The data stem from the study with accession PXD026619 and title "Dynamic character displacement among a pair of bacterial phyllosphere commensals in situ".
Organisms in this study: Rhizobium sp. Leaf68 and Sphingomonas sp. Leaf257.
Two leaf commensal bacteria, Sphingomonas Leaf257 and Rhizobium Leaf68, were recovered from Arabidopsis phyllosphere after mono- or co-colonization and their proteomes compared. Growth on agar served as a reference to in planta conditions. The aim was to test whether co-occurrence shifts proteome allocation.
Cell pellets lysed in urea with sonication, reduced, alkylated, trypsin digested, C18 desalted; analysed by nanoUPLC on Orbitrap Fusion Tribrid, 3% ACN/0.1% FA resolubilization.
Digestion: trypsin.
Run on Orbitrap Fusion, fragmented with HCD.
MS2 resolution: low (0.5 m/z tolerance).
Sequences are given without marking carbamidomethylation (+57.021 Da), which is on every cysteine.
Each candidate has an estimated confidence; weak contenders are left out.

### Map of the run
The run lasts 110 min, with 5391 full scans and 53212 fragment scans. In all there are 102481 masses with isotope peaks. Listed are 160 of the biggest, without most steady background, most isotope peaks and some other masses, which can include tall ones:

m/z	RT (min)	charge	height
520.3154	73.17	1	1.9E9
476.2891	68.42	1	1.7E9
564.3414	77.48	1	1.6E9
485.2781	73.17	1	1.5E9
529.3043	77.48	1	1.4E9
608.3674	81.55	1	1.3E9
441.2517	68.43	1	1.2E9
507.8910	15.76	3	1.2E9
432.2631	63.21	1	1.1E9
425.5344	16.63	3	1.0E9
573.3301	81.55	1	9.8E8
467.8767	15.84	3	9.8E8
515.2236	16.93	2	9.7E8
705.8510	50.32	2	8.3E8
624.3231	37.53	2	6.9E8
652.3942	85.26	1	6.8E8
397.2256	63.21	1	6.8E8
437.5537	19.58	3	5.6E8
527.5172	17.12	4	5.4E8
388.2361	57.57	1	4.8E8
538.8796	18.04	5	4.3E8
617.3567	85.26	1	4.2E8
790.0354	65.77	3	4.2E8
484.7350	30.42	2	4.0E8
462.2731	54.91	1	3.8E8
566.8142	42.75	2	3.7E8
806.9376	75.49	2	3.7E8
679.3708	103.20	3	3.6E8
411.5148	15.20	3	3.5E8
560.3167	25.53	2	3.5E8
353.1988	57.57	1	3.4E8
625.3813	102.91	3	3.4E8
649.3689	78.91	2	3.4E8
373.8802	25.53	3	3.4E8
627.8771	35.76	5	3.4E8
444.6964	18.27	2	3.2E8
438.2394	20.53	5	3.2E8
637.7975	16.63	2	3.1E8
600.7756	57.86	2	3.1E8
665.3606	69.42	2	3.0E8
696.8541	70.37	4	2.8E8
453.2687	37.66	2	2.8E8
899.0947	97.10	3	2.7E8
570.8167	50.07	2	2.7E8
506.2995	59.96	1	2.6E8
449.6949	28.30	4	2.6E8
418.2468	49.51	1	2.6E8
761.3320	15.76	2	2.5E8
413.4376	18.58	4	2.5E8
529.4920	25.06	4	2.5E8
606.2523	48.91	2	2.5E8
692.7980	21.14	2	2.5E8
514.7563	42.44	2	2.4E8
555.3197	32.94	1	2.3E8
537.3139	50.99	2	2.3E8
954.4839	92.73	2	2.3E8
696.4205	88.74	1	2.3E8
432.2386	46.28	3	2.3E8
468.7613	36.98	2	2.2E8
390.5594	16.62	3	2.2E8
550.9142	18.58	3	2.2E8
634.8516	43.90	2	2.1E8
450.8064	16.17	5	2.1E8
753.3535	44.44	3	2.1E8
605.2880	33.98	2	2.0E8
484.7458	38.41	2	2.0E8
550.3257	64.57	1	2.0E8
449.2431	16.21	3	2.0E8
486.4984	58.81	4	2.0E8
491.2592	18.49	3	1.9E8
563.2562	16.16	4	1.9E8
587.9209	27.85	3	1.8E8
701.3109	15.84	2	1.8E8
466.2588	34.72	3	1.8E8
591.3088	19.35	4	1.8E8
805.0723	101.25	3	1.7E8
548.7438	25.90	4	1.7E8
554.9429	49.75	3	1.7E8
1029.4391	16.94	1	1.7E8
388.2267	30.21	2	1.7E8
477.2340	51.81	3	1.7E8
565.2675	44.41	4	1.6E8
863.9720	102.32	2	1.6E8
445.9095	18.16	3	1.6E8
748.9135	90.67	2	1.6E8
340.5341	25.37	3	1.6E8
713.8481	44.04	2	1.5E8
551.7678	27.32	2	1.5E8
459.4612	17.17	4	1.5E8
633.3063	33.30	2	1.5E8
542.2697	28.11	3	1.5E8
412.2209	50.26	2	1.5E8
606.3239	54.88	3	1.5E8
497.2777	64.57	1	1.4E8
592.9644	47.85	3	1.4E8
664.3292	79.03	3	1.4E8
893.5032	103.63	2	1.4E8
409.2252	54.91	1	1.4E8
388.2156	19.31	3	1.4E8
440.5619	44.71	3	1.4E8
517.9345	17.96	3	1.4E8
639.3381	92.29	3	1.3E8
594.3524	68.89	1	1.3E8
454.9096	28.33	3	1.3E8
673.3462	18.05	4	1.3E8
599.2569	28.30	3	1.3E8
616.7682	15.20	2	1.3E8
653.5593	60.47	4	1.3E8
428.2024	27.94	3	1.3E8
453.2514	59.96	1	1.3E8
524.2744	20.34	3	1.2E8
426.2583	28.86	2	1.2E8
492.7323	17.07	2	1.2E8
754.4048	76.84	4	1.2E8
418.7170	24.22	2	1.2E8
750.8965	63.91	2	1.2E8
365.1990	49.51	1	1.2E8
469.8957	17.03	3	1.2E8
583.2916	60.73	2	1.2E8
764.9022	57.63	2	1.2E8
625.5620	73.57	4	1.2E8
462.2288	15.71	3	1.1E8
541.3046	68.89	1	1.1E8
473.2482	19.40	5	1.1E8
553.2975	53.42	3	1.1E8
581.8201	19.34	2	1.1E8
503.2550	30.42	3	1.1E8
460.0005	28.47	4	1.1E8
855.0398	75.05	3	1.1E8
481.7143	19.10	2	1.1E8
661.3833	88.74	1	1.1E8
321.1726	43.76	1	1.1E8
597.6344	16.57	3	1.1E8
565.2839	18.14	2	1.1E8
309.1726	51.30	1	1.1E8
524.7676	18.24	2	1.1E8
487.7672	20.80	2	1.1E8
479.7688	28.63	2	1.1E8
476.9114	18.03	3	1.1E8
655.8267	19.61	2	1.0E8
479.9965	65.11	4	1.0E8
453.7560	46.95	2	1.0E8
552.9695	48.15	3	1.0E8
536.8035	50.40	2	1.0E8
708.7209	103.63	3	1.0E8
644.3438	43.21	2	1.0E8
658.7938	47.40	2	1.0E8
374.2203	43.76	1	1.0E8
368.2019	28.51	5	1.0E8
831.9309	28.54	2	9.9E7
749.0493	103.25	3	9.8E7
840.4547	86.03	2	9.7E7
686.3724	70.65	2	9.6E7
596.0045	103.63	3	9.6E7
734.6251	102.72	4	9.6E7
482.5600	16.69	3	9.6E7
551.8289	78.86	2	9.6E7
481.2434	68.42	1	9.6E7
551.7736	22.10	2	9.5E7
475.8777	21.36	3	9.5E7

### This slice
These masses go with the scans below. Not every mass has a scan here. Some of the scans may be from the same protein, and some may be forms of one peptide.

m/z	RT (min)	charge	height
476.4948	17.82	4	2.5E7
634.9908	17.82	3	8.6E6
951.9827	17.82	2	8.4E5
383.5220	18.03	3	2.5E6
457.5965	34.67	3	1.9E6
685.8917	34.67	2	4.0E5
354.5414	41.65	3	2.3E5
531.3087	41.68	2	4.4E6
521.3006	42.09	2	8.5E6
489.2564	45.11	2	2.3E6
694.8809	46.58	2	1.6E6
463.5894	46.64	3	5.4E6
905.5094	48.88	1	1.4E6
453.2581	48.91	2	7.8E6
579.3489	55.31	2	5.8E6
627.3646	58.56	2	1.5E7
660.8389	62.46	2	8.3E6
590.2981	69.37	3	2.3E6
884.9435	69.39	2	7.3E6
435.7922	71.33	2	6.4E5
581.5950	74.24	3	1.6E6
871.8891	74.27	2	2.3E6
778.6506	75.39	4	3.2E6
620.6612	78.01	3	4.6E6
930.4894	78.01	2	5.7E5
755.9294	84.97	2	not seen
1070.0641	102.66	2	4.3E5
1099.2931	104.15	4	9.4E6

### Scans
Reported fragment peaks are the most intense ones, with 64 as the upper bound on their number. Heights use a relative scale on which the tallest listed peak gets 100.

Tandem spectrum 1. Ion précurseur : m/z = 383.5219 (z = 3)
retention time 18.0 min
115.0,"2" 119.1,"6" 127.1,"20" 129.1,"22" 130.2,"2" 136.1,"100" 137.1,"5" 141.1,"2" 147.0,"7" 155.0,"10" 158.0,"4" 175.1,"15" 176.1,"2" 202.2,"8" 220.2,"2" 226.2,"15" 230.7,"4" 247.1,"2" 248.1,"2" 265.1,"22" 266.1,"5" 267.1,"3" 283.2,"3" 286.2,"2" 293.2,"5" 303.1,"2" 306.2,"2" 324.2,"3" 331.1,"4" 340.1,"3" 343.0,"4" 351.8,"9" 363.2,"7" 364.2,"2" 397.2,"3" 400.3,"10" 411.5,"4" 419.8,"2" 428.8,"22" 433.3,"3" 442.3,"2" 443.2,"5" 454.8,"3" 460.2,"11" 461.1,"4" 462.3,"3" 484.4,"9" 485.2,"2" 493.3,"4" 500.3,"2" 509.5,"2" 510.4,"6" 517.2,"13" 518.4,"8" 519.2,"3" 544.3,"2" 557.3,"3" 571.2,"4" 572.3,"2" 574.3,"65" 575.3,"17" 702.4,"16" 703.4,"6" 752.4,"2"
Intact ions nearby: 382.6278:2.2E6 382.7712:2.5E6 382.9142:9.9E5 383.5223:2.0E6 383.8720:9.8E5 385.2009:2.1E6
Annotated peaks: 175.1 y1 +R, 306.2 y2 +M, 363.2 y3 +G, 460.2 y4 +P, 517.2 y5 +G, 574.3 y6 +G, 702.4 y7 +K, 351.8 y7++, 400.3 y8++ +P, 428.8 y9++ +G, 493.3 y10++ +E, 293.2 b2 +YE, 158.0 y1-NH3, 443.2 y4-NH3, 484.4 y10-H2O++, 265.1 a2, 136.1 Imm-Y, 364.2 y3 iso1, 461.1 y4 iso1, 703.4 y7 iso1
Putative peptide: YEGPKGGPGMR
Confidence: secure, 99%

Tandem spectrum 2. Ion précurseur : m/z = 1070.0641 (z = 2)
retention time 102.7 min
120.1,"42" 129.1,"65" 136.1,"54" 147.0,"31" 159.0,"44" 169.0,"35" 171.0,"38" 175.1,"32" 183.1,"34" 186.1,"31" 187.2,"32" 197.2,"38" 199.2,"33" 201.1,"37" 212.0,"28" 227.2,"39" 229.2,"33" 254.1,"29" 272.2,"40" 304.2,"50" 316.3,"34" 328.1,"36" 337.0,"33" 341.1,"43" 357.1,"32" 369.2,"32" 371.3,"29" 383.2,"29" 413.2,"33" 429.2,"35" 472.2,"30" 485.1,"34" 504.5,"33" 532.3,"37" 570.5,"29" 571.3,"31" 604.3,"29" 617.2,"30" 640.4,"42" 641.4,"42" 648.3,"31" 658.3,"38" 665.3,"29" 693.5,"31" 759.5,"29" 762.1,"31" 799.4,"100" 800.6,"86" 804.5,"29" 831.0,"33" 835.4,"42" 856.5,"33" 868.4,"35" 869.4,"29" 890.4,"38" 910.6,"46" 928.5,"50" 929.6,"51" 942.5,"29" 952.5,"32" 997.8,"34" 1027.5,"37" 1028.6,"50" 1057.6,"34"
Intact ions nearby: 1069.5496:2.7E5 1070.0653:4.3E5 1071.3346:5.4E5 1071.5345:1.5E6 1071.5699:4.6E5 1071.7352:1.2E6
Annotated peaks: 175.1 y1 +R, 304.2 y2 +E, 532.3 y4 +LD, 799.4 y7 +PAV, 928.5 y8 +E, 1027.5 y9 +V, 229.2 b2 +ID, 429.2 b4 +AE, 658.3 b7 +AGT, 212.0 b2-NH3, 868.4 b9-H2O, 201.1 a2, 272.2 a3
Putative peptide: IDAEAGTIDLLVEPAVLDER
Confidence: secure, 99%

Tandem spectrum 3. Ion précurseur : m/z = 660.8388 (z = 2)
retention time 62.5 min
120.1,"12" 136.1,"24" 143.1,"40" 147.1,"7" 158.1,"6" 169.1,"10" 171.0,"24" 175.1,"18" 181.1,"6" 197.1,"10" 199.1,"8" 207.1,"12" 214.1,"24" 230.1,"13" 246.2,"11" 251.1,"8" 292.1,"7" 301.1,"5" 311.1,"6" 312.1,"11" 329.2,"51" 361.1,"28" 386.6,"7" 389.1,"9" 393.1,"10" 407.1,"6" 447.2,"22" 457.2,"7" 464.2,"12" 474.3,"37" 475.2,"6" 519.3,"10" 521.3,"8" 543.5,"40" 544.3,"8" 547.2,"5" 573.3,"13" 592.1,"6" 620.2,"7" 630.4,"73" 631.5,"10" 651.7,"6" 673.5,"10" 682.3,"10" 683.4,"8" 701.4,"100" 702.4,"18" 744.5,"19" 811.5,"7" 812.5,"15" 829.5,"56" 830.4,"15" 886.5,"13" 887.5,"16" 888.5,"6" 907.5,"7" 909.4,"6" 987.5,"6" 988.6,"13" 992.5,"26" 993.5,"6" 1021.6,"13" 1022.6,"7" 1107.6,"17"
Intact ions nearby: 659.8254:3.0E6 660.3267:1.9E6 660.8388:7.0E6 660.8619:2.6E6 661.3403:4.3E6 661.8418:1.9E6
Annotated peaks: 175.1 y1 +R, 361.1 y2 +W, 474.3 y3 +L, 573.3 y4 +V, 630.4 y5 +G, 701.4 y6 +A, 829.5 y7 +Q, 992.5 y8 +Y, 1107.6 y9 +D, 214.1 b2 +VN, 329.2 b3 +D, 620.2 b5 +YQ, 158.1 y1-NH3, 457.2 y3-NH3, 811.5 y7-H2O, 812.5 y7-NH3, 197.1 b2-NH3, 311.1 b3-H2O, 312.1 b3-NH3, 301.1 a3, 464.2 a4, 136.1 Imm-Y, 631.5 y5 iso1, 702.4 y6 iso1, 830.4 y7 iso1, 993.5 y8 iso1
Putative peptide: VNDYQAGVLWR
Confidence: secure, 99%

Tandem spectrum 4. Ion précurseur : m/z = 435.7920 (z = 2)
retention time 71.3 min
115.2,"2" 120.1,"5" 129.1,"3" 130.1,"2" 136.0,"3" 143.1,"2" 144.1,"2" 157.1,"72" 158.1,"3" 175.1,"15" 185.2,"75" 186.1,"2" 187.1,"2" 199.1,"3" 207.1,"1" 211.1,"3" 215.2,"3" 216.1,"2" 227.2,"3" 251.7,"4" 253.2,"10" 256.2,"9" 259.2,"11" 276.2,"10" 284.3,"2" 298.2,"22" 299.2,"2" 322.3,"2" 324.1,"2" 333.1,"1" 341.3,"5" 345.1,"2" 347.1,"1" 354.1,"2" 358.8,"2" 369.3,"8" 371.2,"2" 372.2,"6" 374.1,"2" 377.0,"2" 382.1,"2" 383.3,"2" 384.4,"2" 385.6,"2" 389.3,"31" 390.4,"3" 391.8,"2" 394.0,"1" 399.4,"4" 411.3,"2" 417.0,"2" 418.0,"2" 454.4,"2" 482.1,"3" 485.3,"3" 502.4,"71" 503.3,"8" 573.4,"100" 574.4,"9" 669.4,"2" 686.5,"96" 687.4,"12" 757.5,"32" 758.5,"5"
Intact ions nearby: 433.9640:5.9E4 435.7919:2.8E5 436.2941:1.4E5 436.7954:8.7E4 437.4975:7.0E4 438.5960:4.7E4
Annotated peaks: 175.1 y1 +R, 276.2 y2 +T, 389.3 y3 +I, 502.4 y4 +L, 251.7 y4++, 573.4 y5 +A, 686.5 y6 +L, 757.5 y7 +A, 185.2 b2 +LA, 298.2 b3 +L, 369.3 b4 +A, 259.2 y2-NH3, 372.2 y3-NH3, 485.3 y4-NH3, 157.1 a2, 341.3 a4, 390.4 y3 iso1, 503.3 y4 iso1, 574.4 y5 iso1, 687.4 y6 iso1, 758.5 y7 iso1
Putative peptide: LALALITR
Confidence: secure, 99%

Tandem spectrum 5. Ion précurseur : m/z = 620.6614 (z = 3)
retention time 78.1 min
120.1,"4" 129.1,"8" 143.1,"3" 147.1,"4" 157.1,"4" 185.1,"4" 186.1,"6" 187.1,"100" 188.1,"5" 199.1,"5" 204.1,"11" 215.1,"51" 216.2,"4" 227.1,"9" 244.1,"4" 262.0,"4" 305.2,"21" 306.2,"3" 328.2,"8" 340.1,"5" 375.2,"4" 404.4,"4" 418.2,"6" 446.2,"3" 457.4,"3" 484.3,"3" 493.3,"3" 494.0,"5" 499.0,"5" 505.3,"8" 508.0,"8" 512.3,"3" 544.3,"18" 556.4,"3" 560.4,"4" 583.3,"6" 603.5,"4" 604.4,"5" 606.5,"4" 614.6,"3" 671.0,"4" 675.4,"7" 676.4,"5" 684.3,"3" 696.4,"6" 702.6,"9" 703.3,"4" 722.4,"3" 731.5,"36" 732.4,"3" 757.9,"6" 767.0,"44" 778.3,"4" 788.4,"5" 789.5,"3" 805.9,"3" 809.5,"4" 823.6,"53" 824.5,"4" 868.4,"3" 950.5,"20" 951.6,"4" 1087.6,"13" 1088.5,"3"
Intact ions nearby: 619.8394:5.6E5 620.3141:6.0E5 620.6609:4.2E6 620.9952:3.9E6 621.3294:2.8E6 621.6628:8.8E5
Annotated peaks: 147.1 y1 +K, 204.1 y2 +G, 305.2 y3 +T, 404.4 y4 +V, 505.3 y5 +T, 950.5 y9, 1087.6 y10 +H, 544.3 y10++, 702.6 y13++ +GFL, 731.5 y14++ +G, 767.0 y15++ +A, 823.6 y16++ +L, 215.1 b2 +TL, 328.2 b3 +L, 484.3 b10++, 129.1 y1-H2O, 186.1 y2-H2O, 187.1 a2, 120.1 Imm-F, 951.6 y9 iso1, 1088.5 y10 iso1
Putative peptide: TLLAGGFLHGDCITVTGK
Confidence: uncertain, 50%
Alternatives: TLLAGGFLHGDCLTVTGK [uncertain, 50%]
Mass alone cannot separate the I and L versions.

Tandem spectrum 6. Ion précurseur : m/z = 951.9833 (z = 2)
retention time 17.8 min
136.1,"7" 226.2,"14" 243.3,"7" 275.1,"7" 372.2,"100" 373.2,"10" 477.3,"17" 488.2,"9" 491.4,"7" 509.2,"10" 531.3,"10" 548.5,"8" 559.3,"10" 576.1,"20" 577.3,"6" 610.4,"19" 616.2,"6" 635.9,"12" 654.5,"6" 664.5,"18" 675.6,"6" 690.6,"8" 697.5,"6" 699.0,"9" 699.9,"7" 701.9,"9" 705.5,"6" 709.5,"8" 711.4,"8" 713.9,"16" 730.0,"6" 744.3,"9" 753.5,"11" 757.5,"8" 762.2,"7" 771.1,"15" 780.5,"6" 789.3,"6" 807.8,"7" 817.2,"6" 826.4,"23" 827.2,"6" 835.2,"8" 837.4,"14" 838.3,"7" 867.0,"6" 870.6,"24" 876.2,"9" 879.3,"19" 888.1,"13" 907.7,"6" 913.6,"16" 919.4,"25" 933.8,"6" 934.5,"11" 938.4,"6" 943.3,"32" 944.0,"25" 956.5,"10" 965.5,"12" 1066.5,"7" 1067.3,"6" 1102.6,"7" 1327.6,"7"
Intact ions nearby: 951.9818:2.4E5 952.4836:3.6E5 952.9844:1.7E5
Annotated peaks: 275.1 y3 +GAK, 372.2 y4 +P, 509.2 y5 +H, 610.4 y6 +T, 709.5 y7 +V, 780.5 y8 +A, 837.4 y9 +G, 965.5 y10 +Q, 1102.6 y11 +H, 635.9 y13++ +PA, 1327.6 y14 +G, 664.5 y14++, 713.9 y15++ +V, 771.1 y16++ +N, 870.6 y18++ +AQ, 477.3 b4, 576.1 b5 +V, 938.4 b9, 1066.5 b10 +Q, 491.4 y5-H2O, 559.3 b5-NH3, 616.2 b6-NH3, 943.3 prec-H2O++, 373.2 y4 iso1, 577.3 b5 iso1, 838.3 y9 iso1, 1067.3 b10 iso1
Putative peptide: YAQNVGPAHQGAVTHPGAK
Confidence: secure, 99%

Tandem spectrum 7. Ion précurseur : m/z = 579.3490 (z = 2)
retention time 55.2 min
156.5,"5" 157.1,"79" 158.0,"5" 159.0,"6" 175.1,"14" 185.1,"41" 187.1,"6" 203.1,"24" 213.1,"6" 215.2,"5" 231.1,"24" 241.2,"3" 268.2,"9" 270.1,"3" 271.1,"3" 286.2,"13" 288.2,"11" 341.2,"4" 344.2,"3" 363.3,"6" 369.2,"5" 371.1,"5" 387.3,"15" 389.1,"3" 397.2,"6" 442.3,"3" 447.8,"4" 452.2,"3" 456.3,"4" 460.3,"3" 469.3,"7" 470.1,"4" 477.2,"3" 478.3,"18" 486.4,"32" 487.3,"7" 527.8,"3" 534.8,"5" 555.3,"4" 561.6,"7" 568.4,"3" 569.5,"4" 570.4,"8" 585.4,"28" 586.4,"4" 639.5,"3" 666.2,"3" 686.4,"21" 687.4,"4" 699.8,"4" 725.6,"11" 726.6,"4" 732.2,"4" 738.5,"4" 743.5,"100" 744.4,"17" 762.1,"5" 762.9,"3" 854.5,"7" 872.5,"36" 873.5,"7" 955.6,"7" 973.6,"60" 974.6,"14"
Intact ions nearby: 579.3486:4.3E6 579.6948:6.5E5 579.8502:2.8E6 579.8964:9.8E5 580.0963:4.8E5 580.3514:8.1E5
Annotated peaks: 175.1 y1 +R, 288.2 y2 +I, 387.3 y3 +V, 486.4 y4 +V, 585.4 y5 +V, 686.4 y6 +T, 743.5 y7 +G, 872.5 y8 +E, 973.6 y9 +T, 185.1 b2 +AI, 286.2 b3 +T, 469.3 y4-NH3, 568.4 y5-NH3, 725.6 y7-H2O, 854.5 y8-H2O, 478.3 y9-H2O++, 268.2 b3-H2O, 397.2 b4-H2O, 555.3 b6-H2O, 157.1 a2, 570.4 prec-H2O++, 586.4 y5 iso1, 687.4 y6 iso1, 726.6 y7-H2O iso1, 744.4 y7 iso1, 873.5 y8 iso1, 974.6 y9 iso1
Putative peptide: AITEGTVVVIR
Confidence: secure, 99%

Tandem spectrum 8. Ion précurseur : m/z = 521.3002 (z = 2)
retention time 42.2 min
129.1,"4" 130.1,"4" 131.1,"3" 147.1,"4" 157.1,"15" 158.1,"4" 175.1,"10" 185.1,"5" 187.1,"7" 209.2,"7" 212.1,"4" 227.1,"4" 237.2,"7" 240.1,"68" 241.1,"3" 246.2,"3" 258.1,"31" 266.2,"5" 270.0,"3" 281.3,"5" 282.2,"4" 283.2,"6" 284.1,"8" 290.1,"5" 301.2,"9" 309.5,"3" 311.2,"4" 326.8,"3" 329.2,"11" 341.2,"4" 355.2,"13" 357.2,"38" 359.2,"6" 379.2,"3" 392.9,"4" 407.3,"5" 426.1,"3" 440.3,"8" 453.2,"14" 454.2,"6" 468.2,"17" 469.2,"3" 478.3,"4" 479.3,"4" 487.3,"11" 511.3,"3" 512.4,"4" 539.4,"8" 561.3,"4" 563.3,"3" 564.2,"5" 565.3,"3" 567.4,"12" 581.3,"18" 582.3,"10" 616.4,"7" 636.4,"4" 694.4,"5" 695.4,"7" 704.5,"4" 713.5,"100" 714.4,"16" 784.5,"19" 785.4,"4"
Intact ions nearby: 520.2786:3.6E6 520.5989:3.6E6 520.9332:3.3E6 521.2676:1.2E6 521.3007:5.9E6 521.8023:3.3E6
Annotated peaks: 147.1 y1 +K, 246.2 y2 +V, 359.2 y3 +I, 487.3 y5 +GA, 616.4 y6 +E, 713.5 y7 +P, 357.2 y7++, 784.5 y8 +A, 258.1 b3 +GSL, 329.2 b4 +A, 129.1 y1-H2O, 695.4 y7-H2O, 440.3 y9-H2O++, 240.1 b3-H2O, 311.2 b4-H2O, 301.2 a4, 714.4 y7 iso1, 785.4 y8 iso1
Putative peptide: GSLAPEGAIVK
Confidence: secure, 99%

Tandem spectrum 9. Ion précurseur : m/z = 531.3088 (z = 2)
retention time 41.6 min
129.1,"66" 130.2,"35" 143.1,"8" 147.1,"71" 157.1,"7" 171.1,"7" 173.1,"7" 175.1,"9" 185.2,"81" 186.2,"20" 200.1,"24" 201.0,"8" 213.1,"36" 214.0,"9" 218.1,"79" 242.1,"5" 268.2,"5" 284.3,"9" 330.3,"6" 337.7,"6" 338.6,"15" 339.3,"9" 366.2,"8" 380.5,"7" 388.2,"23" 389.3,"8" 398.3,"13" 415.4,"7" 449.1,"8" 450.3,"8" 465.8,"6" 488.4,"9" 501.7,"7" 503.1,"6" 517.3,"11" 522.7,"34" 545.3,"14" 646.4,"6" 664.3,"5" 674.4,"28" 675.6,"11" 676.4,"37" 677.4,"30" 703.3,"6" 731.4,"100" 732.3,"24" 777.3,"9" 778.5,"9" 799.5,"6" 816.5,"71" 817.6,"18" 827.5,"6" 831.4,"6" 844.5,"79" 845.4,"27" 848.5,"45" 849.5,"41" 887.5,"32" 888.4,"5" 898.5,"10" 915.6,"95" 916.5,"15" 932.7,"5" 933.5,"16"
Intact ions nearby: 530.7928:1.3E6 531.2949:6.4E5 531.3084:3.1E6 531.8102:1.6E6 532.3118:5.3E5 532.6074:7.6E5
Annotated peaks: 147.1 y1 +K, 218.1 y2 +A, 388.2 y4 +GI, 517.3 y5 +E, 664.3 y6 +F, 398.3 b3 +RLQ, 545.3 b4 +F, 674.4 b5 +E, 337.7 b5++, 731.4 b6 +G, 366.2 b6++, 844.5 b7 +I, 915.6 b8 +A, 200.1 y2-H2O, 827.5 b7-NH3, 898.5 b8-NH3, 129.1 a1, 242.1 a2, 703.3 a6, 522.7 prec-H2O++, 389.3 y4 iso1, 675.6 b5 iso1, 732.3 b6 iso1, 845.4 b7 iso1, 916.5 b8 iso1
Putative peptide: RLQFEGIAK
Confidence: secure, 98%

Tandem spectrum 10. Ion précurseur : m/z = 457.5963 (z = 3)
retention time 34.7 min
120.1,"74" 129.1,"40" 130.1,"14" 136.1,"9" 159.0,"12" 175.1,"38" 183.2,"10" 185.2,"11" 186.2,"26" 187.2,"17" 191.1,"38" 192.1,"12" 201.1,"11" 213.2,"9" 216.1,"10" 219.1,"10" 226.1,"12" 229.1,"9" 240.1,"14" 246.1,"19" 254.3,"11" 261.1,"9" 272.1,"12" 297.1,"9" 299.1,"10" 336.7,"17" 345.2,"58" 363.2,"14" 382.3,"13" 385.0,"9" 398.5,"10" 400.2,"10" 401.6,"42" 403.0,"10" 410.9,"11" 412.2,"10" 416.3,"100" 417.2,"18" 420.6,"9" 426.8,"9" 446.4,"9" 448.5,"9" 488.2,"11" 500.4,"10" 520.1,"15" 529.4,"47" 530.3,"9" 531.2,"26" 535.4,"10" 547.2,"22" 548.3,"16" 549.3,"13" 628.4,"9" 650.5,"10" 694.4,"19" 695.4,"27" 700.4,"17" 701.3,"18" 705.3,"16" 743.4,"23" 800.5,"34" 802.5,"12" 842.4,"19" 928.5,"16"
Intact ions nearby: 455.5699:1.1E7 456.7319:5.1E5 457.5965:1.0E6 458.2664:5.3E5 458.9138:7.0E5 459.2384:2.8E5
Annotated peaks: 175.1 y1 +R, 246.1 y2 +A, 345.2 y3 +V, 416.3 y4 +A, 529.4 y5 +L, 800.5 y8 +GDV, 928.5 y9 +K, 650.5 y13++, 129.1 b2 +AG, 216.1 b3 +S, 842.4 b9, 229.1 y2-NH3, 363.2 b8-H2O++ or y7-H2O++, 628.4 y6 or b7, 743.4 b8 or y7, 417.2 y4 iso1, 530.3 y5 iso1
Putative peptide: AGSVQKGDVLAVAR
Confidence: secure, 99%

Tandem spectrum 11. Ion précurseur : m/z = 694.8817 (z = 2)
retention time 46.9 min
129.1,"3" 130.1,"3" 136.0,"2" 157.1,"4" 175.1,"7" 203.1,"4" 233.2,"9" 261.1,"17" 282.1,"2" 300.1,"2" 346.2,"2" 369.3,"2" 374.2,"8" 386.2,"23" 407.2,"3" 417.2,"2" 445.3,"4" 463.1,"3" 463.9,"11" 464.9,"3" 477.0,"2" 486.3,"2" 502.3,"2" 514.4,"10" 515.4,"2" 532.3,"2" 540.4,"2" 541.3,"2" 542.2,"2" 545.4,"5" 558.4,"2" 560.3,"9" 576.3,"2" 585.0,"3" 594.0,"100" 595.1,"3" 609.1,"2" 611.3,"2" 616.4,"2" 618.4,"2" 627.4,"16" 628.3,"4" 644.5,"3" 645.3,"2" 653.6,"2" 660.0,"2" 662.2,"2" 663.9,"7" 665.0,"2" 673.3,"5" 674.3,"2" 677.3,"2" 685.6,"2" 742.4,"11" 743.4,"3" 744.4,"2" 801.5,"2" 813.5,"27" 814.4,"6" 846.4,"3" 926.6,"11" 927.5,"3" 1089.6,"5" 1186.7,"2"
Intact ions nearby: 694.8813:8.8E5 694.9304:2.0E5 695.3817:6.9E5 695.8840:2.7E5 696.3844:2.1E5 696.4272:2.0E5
Annotated peaks: 386.2 y4, 514.4 y5 +K, 627.4 y6 +L, 742.4 y7 +D, 813.5 y8 +A, 407.2 y8++, 926.6 y9 +I, 463.9 y9++, 1089.6 y10 +Y, 545.4 y10++, 594.0 y11++ +P, 644.5 y12++ +T, 203.1 b2 +TT, 300.1 b3 +P, 463.1 b4 +Y, 576.3 b5 +I, 157.1 y1-H2O, 282.1 b3-H2O, 445.3 b4-H2O, 558.4 b5-H2O, 515.4 y5 iso1, 628.3 y6 iso1, 743.4 y7 iso1, 814.4 y8 iso1, 927.5 y9 iso1
Putative peptide: TTPYIADLKPGGR
Confidence: secure, 99%

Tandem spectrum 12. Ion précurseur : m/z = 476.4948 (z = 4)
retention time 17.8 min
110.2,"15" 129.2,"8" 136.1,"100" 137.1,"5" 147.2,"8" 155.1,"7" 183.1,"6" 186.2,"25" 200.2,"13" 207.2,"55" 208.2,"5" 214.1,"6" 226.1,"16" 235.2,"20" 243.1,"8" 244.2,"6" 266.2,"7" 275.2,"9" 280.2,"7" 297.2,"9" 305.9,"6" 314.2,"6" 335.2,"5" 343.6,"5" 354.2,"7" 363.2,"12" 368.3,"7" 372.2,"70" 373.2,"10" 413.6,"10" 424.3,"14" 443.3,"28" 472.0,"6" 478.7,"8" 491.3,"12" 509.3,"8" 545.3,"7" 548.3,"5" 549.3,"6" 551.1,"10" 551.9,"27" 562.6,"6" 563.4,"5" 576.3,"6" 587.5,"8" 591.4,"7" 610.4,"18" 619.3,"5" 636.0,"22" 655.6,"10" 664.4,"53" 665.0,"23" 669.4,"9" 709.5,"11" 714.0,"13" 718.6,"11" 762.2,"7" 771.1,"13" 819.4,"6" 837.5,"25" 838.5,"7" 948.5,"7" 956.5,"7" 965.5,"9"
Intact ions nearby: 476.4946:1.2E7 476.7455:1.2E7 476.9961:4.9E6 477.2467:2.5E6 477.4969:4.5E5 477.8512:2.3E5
The same neutral mass as scan 6, at another charge and at about the same time. Recurring here: that scan's y6, y7, y9, y10, y13++, y14++, y15++ and y16++.
Annotated peaks: 147.2 y1 +K, 275.2 y3 +GA, 372.2 y4 +P, 509.3 y5 +H, 610.4 y6 +T, 709.5 y7 +V, 837.5 y9 +GA, 965.5 y10 +Q, 551.9 y11++ +H, 587.5 y12++ +A, 636.0 y13++ +P, 424.3 y13+++, 664.4 y14++ +G, 443.3 y14+++, 714.0 y15++ +V, 771.1 y16++ +N, 235.2 b2 +YA, 363.2 b3 +Q, 576.3 b5 +NV, 129.2 y1-H2O, 200.2 y2-H2O, 354.2 y4-H2O, 491.3 y5-H2O, 948.5 y10-NH3, 655.6 y14-H2O++, 207.2 a2, 335.2 a3, 548.3 a5, 110.2 Imm-H, 136.1 Imm-Y, 373.2 y4 iso1, 838.5 y9 iso1
Putative peptide: YAQNVGPAHQGAVTHPGAK
Confidence: secure, 99%

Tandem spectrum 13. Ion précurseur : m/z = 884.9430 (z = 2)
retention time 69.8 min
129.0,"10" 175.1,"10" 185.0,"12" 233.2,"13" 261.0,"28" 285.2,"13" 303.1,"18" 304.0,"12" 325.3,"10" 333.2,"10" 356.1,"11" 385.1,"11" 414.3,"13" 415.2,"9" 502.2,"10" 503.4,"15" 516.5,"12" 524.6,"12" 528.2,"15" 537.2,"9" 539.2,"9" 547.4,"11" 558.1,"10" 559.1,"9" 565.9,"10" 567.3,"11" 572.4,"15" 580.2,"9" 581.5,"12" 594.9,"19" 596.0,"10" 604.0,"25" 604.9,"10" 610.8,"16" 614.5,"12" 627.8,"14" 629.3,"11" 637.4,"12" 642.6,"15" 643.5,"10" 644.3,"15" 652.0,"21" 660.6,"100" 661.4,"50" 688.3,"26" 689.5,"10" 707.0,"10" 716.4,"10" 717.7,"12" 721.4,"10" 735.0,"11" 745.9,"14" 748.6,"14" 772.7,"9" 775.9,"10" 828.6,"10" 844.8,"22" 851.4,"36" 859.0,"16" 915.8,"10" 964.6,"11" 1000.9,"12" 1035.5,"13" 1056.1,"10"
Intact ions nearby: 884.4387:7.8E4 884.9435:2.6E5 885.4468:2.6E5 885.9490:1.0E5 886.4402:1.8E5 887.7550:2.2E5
Annotated peaks: 333.2 y3 +GEK, 503.4 y5 +GL, 688.3 y7 +GQ, 851.4 y8 +Y, 964.6 y9 +L, 1035.5 y10 +A, 261.0 b2 +EM, 356.1 b3-H2O, 716.4 b7-H2O, 233.2 a2, 689.5 y7 iso1
Putative peptide: EMLSTTAALYGQGLGEK
Confidence: probable, 95%

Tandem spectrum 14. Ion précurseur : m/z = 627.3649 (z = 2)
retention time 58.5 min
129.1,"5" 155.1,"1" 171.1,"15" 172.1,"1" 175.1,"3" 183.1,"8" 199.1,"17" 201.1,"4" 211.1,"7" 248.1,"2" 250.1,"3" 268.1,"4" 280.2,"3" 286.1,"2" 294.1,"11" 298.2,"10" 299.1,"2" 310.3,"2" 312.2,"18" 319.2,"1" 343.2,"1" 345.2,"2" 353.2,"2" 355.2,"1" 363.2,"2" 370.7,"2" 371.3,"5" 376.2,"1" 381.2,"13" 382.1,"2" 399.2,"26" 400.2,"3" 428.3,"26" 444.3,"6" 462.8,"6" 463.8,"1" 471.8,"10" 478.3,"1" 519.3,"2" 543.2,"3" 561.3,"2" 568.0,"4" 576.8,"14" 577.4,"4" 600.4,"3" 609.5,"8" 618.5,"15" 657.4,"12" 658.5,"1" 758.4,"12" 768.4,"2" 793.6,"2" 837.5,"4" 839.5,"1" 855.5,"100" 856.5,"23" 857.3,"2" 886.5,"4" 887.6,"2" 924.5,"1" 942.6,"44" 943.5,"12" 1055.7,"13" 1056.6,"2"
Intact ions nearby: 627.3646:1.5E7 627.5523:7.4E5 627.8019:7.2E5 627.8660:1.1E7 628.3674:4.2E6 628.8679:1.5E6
Annotated peaks: 175.1 y1 +R, 345.2 y3 +GL, 444.3 y4 +V, 543.2 y5 +V, 600.4 y6 +G, 657.4 y7 +G, 758.4 y8 +T, 855.5 y9 +P, 428.3 y9++, 942.6 y10 +S, 471.8 y10++, 1055.7 y11 +L, 576.8 y12++ +P, 199.1 b2 +TP, 312.2 b3 +L, 399.2 b4 +S, 837.5 y9-H2O, 462.8 y10-H2O++, 294.1 b3-H2O, 381.2 b4-H2O, 171.1 a2, 371.3 a4, 618.5 prec-H2O++, 382.1 b4-H2O iso1, 400.2 b4 iso1, 658.5 y7 iso1, 856.5 y9 iso1, 943.5 y10 iso1, 1056.6 y11 iso1
Putative peptide: TPLSPTGGVVGLR
Confidence: secure, 99%

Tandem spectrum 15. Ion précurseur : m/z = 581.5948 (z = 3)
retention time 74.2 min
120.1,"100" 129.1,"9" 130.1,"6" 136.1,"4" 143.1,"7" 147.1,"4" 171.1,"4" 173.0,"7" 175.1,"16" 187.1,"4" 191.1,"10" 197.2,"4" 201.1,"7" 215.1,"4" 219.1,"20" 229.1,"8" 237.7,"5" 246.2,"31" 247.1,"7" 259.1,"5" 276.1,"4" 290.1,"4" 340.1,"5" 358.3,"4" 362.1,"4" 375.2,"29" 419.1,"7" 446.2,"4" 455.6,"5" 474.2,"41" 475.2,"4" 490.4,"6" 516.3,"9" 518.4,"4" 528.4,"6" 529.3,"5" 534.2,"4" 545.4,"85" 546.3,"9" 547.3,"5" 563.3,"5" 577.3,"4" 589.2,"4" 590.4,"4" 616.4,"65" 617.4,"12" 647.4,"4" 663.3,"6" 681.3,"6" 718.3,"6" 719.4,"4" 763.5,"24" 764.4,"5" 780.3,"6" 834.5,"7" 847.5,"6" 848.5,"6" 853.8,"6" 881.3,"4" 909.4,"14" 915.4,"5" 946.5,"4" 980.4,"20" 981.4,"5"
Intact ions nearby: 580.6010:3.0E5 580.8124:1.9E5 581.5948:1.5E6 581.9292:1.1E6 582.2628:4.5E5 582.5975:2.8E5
Annotated peaks: 175.1 y1 +R, 246.2 y2 +A, 375.2 y3 +E, 474.2 y4 +V, 237.7 y4++, 545.4 y5 +A, 616.4 y6 +A, 763.5 y7 +F, 834.5 y8 +A, 362.1 b3 +VFD, 780.3 b6 +CEE, 909.4 b7 +E, 980.4 b8 +A, 219.1 a2, 229.1 b2-H2O or y2-NH3, 120.1 Imm-F, 475.2 y4 iso1, 546.3 y5 iso1, 617.4 y6 iso1, 764.4 y7 iso1, 981.4 b8 iso1
Putative peptide: VFDCEEEAFAAVEAR
Confidence: secure, 99%

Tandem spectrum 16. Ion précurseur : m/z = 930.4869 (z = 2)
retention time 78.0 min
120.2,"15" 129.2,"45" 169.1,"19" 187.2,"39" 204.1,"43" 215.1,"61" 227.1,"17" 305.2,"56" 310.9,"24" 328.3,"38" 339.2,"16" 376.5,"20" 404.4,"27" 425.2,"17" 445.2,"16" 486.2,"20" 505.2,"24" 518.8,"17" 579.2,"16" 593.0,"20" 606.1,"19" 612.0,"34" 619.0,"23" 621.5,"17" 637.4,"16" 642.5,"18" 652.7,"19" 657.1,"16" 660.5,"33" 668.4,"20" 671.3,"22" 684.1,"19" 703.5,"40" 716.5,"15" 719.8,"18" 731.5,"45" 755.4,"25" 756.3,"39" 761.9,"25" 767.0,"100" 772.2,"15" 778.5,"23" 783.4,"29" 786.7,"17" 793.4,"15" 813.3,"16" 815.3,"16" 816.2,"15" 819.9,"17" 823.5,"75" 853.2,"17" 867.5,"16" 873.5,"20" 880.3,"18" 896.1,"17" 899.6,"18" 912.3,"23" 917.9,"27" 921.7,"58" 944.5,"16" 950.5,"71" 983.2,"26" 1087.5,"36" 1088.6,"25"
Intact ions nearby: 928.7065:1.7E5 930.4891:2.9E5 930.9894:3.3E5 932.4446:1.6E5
Annotated peaks: 204.1 y2 +GK, 305.2 y3 +T, 404.4 y4 +V, 505.2 y5 +T, 950.5 y9, 1087.5 y10 +H, 731.5 y14++, 767.0 y15++ +A, 823.5 y16++ +L, 215.1 b2 +TL, 328.3 b3 +L, 660.5 b7, 129.2 y1-H2O, 755.4 b8-H2O, 187.2 a2, 778.5 y7 or b15++, 921.7 prec-H2O++, 120.2 Imm-F, 1088.6 y10 iso1
Putative peptide: TLLAGGFLHGDCITVTGK
Confidence: uncertain, 50%
Alternatives: TLLAGGFLHGDCLTVTGK [uncertain, 50%]
Mass alone cannot separate the I and L versions.

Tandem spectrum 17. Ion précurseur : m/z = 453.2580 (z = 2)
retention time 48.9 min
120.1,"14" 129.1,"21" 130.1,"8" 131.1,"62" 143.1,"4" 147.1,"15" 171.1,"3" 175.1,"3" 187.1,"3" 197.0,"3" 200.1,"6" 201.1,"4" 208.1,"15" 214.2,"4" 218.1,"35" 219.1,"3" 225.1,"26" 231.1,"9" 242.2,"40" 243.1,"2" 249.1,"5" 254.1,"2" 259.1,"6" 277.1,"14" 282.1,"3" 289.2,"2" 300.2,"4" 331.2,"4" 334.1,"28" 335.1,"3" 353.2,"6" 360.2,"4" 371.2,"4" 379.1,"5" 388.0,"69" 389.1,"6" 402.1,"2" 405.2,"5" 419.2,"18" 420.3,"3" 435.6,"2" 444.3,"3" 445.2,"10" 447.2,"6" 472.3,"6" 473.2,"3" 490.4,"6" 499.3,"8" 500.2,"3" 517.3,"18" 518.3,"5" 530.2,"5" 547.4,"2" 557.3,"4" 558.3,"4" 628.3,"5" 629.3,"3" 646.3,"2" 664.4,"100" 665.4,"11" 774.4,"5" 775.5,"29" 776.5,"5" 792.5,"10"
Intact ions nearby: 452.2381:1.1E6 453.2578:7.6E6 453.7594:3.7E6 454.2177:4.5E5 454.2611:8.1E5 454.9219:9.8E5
Compared with scan 9, the neutral mass is about 156.10 Da lighter. Shared peaks include that scan's y1, y2, y5 and y6. Shifted by that mass: that scan's b3 to 242.2 (b2 here), b5 to 518.3 (b4 here).
Annotated peaks: 147.1 y1 +K, 218.1 y2 +A, 331.2 y3 +I, 517.3 y5 +EG, 664.4 y6 +F, 792.5 y7 +Q, 242.2 b2 +LQ, 518.3 b4 +FE, 129.1 y1-H2O, 499.3 y5-H2O, 646.3 y6-H2O, 774.4 y7-H2O, 775.5 y7-NH3, 225.1 b2-NH3, 557.3 b5-H2O, 558.3 b5-NH3, 214.2 a2, 120.1 Imm-F, 665.4 y6 iso1, 776.5 y7-NH3 iso1
Putative peptide: LQFEGIAK
Confidence: secure, 99%

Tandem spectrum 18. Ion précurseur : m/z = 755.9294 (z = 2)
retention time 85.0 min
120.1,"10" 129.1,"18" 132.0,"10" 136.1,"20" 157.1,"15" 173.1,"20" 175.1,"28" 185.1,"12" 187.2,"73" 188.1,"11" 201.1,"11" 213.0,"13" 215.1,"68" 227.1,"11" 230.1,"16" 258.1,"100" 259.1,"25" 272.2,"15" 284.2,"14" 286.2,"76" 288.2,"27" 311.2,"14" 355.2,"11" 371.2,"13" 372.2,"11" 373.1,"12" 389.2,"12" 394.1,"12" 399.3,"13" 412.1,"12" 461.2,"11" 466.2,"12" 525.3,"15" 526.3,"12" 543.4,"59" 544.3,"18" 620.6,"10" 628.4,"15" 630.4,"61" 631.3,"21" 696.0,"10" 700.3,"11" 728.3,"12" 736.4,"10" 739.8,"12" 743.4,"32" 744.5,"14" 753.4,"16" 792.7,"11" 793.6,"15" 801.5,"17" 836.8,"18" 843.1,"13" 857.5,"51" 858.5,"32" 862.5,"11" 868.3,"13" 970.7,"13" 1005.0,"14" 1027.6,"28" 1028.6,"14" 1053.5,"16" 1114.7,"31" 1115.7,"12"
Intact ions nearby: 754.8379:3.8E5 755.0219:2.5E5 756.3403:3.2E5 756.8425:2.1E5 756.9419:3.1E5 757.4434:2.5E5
Annotated peaks: none made
Putative peptide: unidentified

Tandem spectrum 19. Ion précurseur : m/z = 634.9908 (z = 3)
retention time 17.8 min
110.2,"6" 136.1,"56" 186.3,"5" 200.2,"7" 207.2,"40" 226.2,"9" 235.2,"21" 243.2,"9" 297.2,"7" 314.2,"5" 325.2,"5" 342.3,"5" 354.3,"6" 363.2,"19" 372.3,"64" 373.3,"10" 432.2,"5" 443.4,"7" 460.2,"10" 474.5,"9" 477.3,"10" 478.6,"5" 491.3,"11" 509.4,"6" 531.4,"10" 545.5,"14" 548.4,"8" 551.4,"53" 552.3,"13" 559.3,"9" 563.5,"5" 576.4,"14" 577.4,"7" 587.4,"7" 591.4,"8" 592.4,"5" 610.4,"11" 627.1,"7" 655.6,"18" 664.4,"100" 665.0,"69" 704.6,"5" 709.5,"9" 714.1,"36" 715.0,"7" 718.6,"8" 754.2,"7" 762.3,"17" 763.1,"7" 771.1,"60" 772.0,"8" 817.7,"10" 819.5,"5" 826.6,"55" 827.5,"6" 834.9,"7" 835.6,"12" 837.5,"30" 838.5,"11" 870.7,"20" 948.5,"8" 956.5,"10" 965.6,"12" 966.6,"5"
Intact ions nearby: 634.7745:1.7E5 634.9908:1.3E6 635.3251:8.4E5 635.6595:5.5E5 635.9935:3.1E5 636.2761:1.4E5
The same neutral mass as scan 12, at another charge and at about the same time. Recurring here: scan 12's y6, y7, y9, y10, y12++, y14++, y15++ and y16++.
Annotated peaks: 372.3 y4, 509.4 y5 +H, 610.4 y6 +T, 709.5 y7 +V, 837.5 y9 +GA, 965.6 y10 +Q, 587.4 y12++ +AH, 664.4 y14++ +GP, 714.1 y15++ +V, 771.1 y16++ +N, 870.7 y18++ +AQ, 235.2 b2 +YA, 363.2 b3 +Q, 477.3 b4 +N, 576.4 b5 +V, 200.2 y2-H2O, 354.3 y4-H2O, 491.3 y5-H2O, 474.5 y10-H2O++, 655.6 y14-H2O++, 460.2 b4-NH3, 559.3 b5-NH3, 207.2 a2, 548.4 a5, 136.1 Imm-Y, 373.3 y4 iso1, 577.4 b5 iso1, 838.5 y9 iso1, 966.6 y10 iso1
Putative peptide: YAQNVGPAHQGAVTHPGAK
Confidence: secure, 99%

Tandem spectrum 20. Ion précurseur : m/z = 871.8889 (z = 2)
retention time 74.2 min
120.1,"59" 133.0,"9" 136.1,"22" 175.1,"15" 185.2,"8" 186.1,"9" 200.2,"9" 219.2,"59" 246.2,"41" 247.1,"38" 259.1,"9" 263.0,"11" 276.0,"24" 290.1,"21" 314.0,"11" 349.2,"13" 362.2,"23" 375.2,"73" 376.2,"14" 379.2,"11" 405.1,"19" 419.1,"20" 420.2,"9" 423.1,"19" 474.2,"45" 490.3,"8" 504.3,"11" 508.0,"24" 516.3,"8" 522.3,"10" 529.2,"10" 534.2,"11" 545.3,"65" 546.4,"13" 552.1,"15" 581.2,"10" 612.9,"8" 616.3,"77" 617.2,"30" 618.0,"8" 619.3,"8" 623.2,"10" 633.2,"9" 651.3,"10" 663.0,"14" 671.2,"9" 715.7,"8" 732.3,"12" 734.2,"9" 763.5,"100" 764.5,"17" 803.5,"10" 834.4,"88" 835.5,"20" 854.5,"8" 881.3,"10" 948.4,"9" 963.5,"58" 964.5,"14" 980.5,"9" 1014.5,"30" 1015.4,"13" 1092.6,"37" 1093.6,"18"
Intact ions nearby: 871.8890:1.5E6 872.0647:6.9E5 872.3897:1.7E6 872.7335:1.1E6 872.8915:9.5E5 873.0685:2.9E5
Same neutral mass as scan 15, in a different charge state and at about the same time. Recurring here: that scan's y1, y2, y3, y4, y5, y6, y7 and y8.
Annotated peaks: 175.1 y1 +R, 246.2 y2 +A, 375.2 y3 +E, 474.2 y4 +V, 545.3 y5 +A, 616.3 y6 +A, 763.5 y7 +F, 834.4 y8 +A, 963.5 y9 +E, 1092.6 y10 +E, 362.2 b3 +VFD, 522.3 b4 +C, 651.3 b5 +E, 980.5 b8 +EEA, 633.2 b5-H2O, 219.2 a2, 623.2 a5, 881.3 a7, 120.1 Imm-F, 376.2 y3 iso1, 546.4 y5 iso1, 617.2 y6 iso1, 764.5 y7 iso1, 835.5 y8 iso1, 964.5 y9 iso1, 1093.6 y10 iso1
Putative peptide: VFDCEEEAFAAVEAR
Confidence: secure, 99%

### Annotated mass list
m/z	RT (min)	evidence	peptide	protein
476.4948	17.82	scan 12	YAQNVGPAHQGAVTHPGAK	ilvD
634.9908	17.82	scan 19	YAQNVGPAHQGAVTHPGAK	ilvD
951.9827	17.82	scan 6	YAQNVGPAHQGAVTHPGAK	ilvD
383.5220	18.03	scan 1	YEGPKGGPGMR	ilvD
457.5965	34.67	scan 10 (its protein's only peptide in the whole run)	AGSVQKGDVLAVAR	moaC (rests on one peptide)
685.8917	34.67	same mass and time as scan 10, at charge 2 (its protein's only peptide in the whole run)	AGSVQKGDVLAVAR	moaC (rests on one peptide)
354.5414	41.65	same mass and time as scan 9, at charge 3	RLQFEGIAK	ilvD
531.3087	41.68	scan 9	RLQFEGIAK	ilvD
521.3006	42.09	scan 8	GSLAPEGAIVK	ilvD
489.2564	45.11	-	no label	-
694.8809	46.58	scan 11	TTPYIADLKPGGR	ilvD
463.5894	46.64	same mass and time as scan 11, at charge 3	TTPYIADLKPGGR	ilvD
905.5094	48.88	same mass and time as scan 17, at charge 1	LQFEGIAK	ilvD
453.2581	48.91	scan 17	LQFEGIAK	ilvD
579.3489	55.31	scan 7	AITEGTVVVIR	ilvD
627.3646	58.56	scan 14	TPLSPTGGVVGLR	ilvD
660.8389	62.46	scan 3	VNDYQAGVLWR	ilvD
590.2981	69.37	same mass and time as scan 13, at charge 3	EMLSTTAALYGQGLGEK	ilvD
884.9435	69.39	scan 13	EMLSTTAALYGQGLGEK	ilvD
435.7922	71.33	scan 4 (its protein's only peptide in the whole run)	LALALITR	Glycosyl transferase family 1 (A0A147INC8) (rests on one peptide)
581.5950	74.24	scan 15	VFDCEEEAFAAVEAR	ilvD
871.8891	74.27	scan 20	VFDCEEEAFAAVEAR	ilvD
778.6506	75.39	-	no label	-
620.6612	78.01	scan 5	TLLAGGFLHGDCITVTGK (I or L uncertain)	ilvD
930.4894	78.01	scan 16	TLLAGGFLHGDCITVTGK (I or L uncertain)	ilvD
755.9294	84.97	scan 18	no label	-
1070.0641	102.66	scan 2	IDAEAGTIDLLVEPAVLDER	ilvD
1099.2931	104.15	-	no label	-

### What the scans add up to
- Scans 1, 2, 3, 5, 6, 7, 8, 9, 11, 12, 13, 14, 15, 16, 17, 19 and 20: 13 peptides of Dihydroxy-acid dehydratase (ilvD, A0ABU5LL53, Sphingomonas sanguinis). These scans cover residues 305-317, 335-352, 375-398, 404-466, 508-527 and 535-564 of its 573 residues.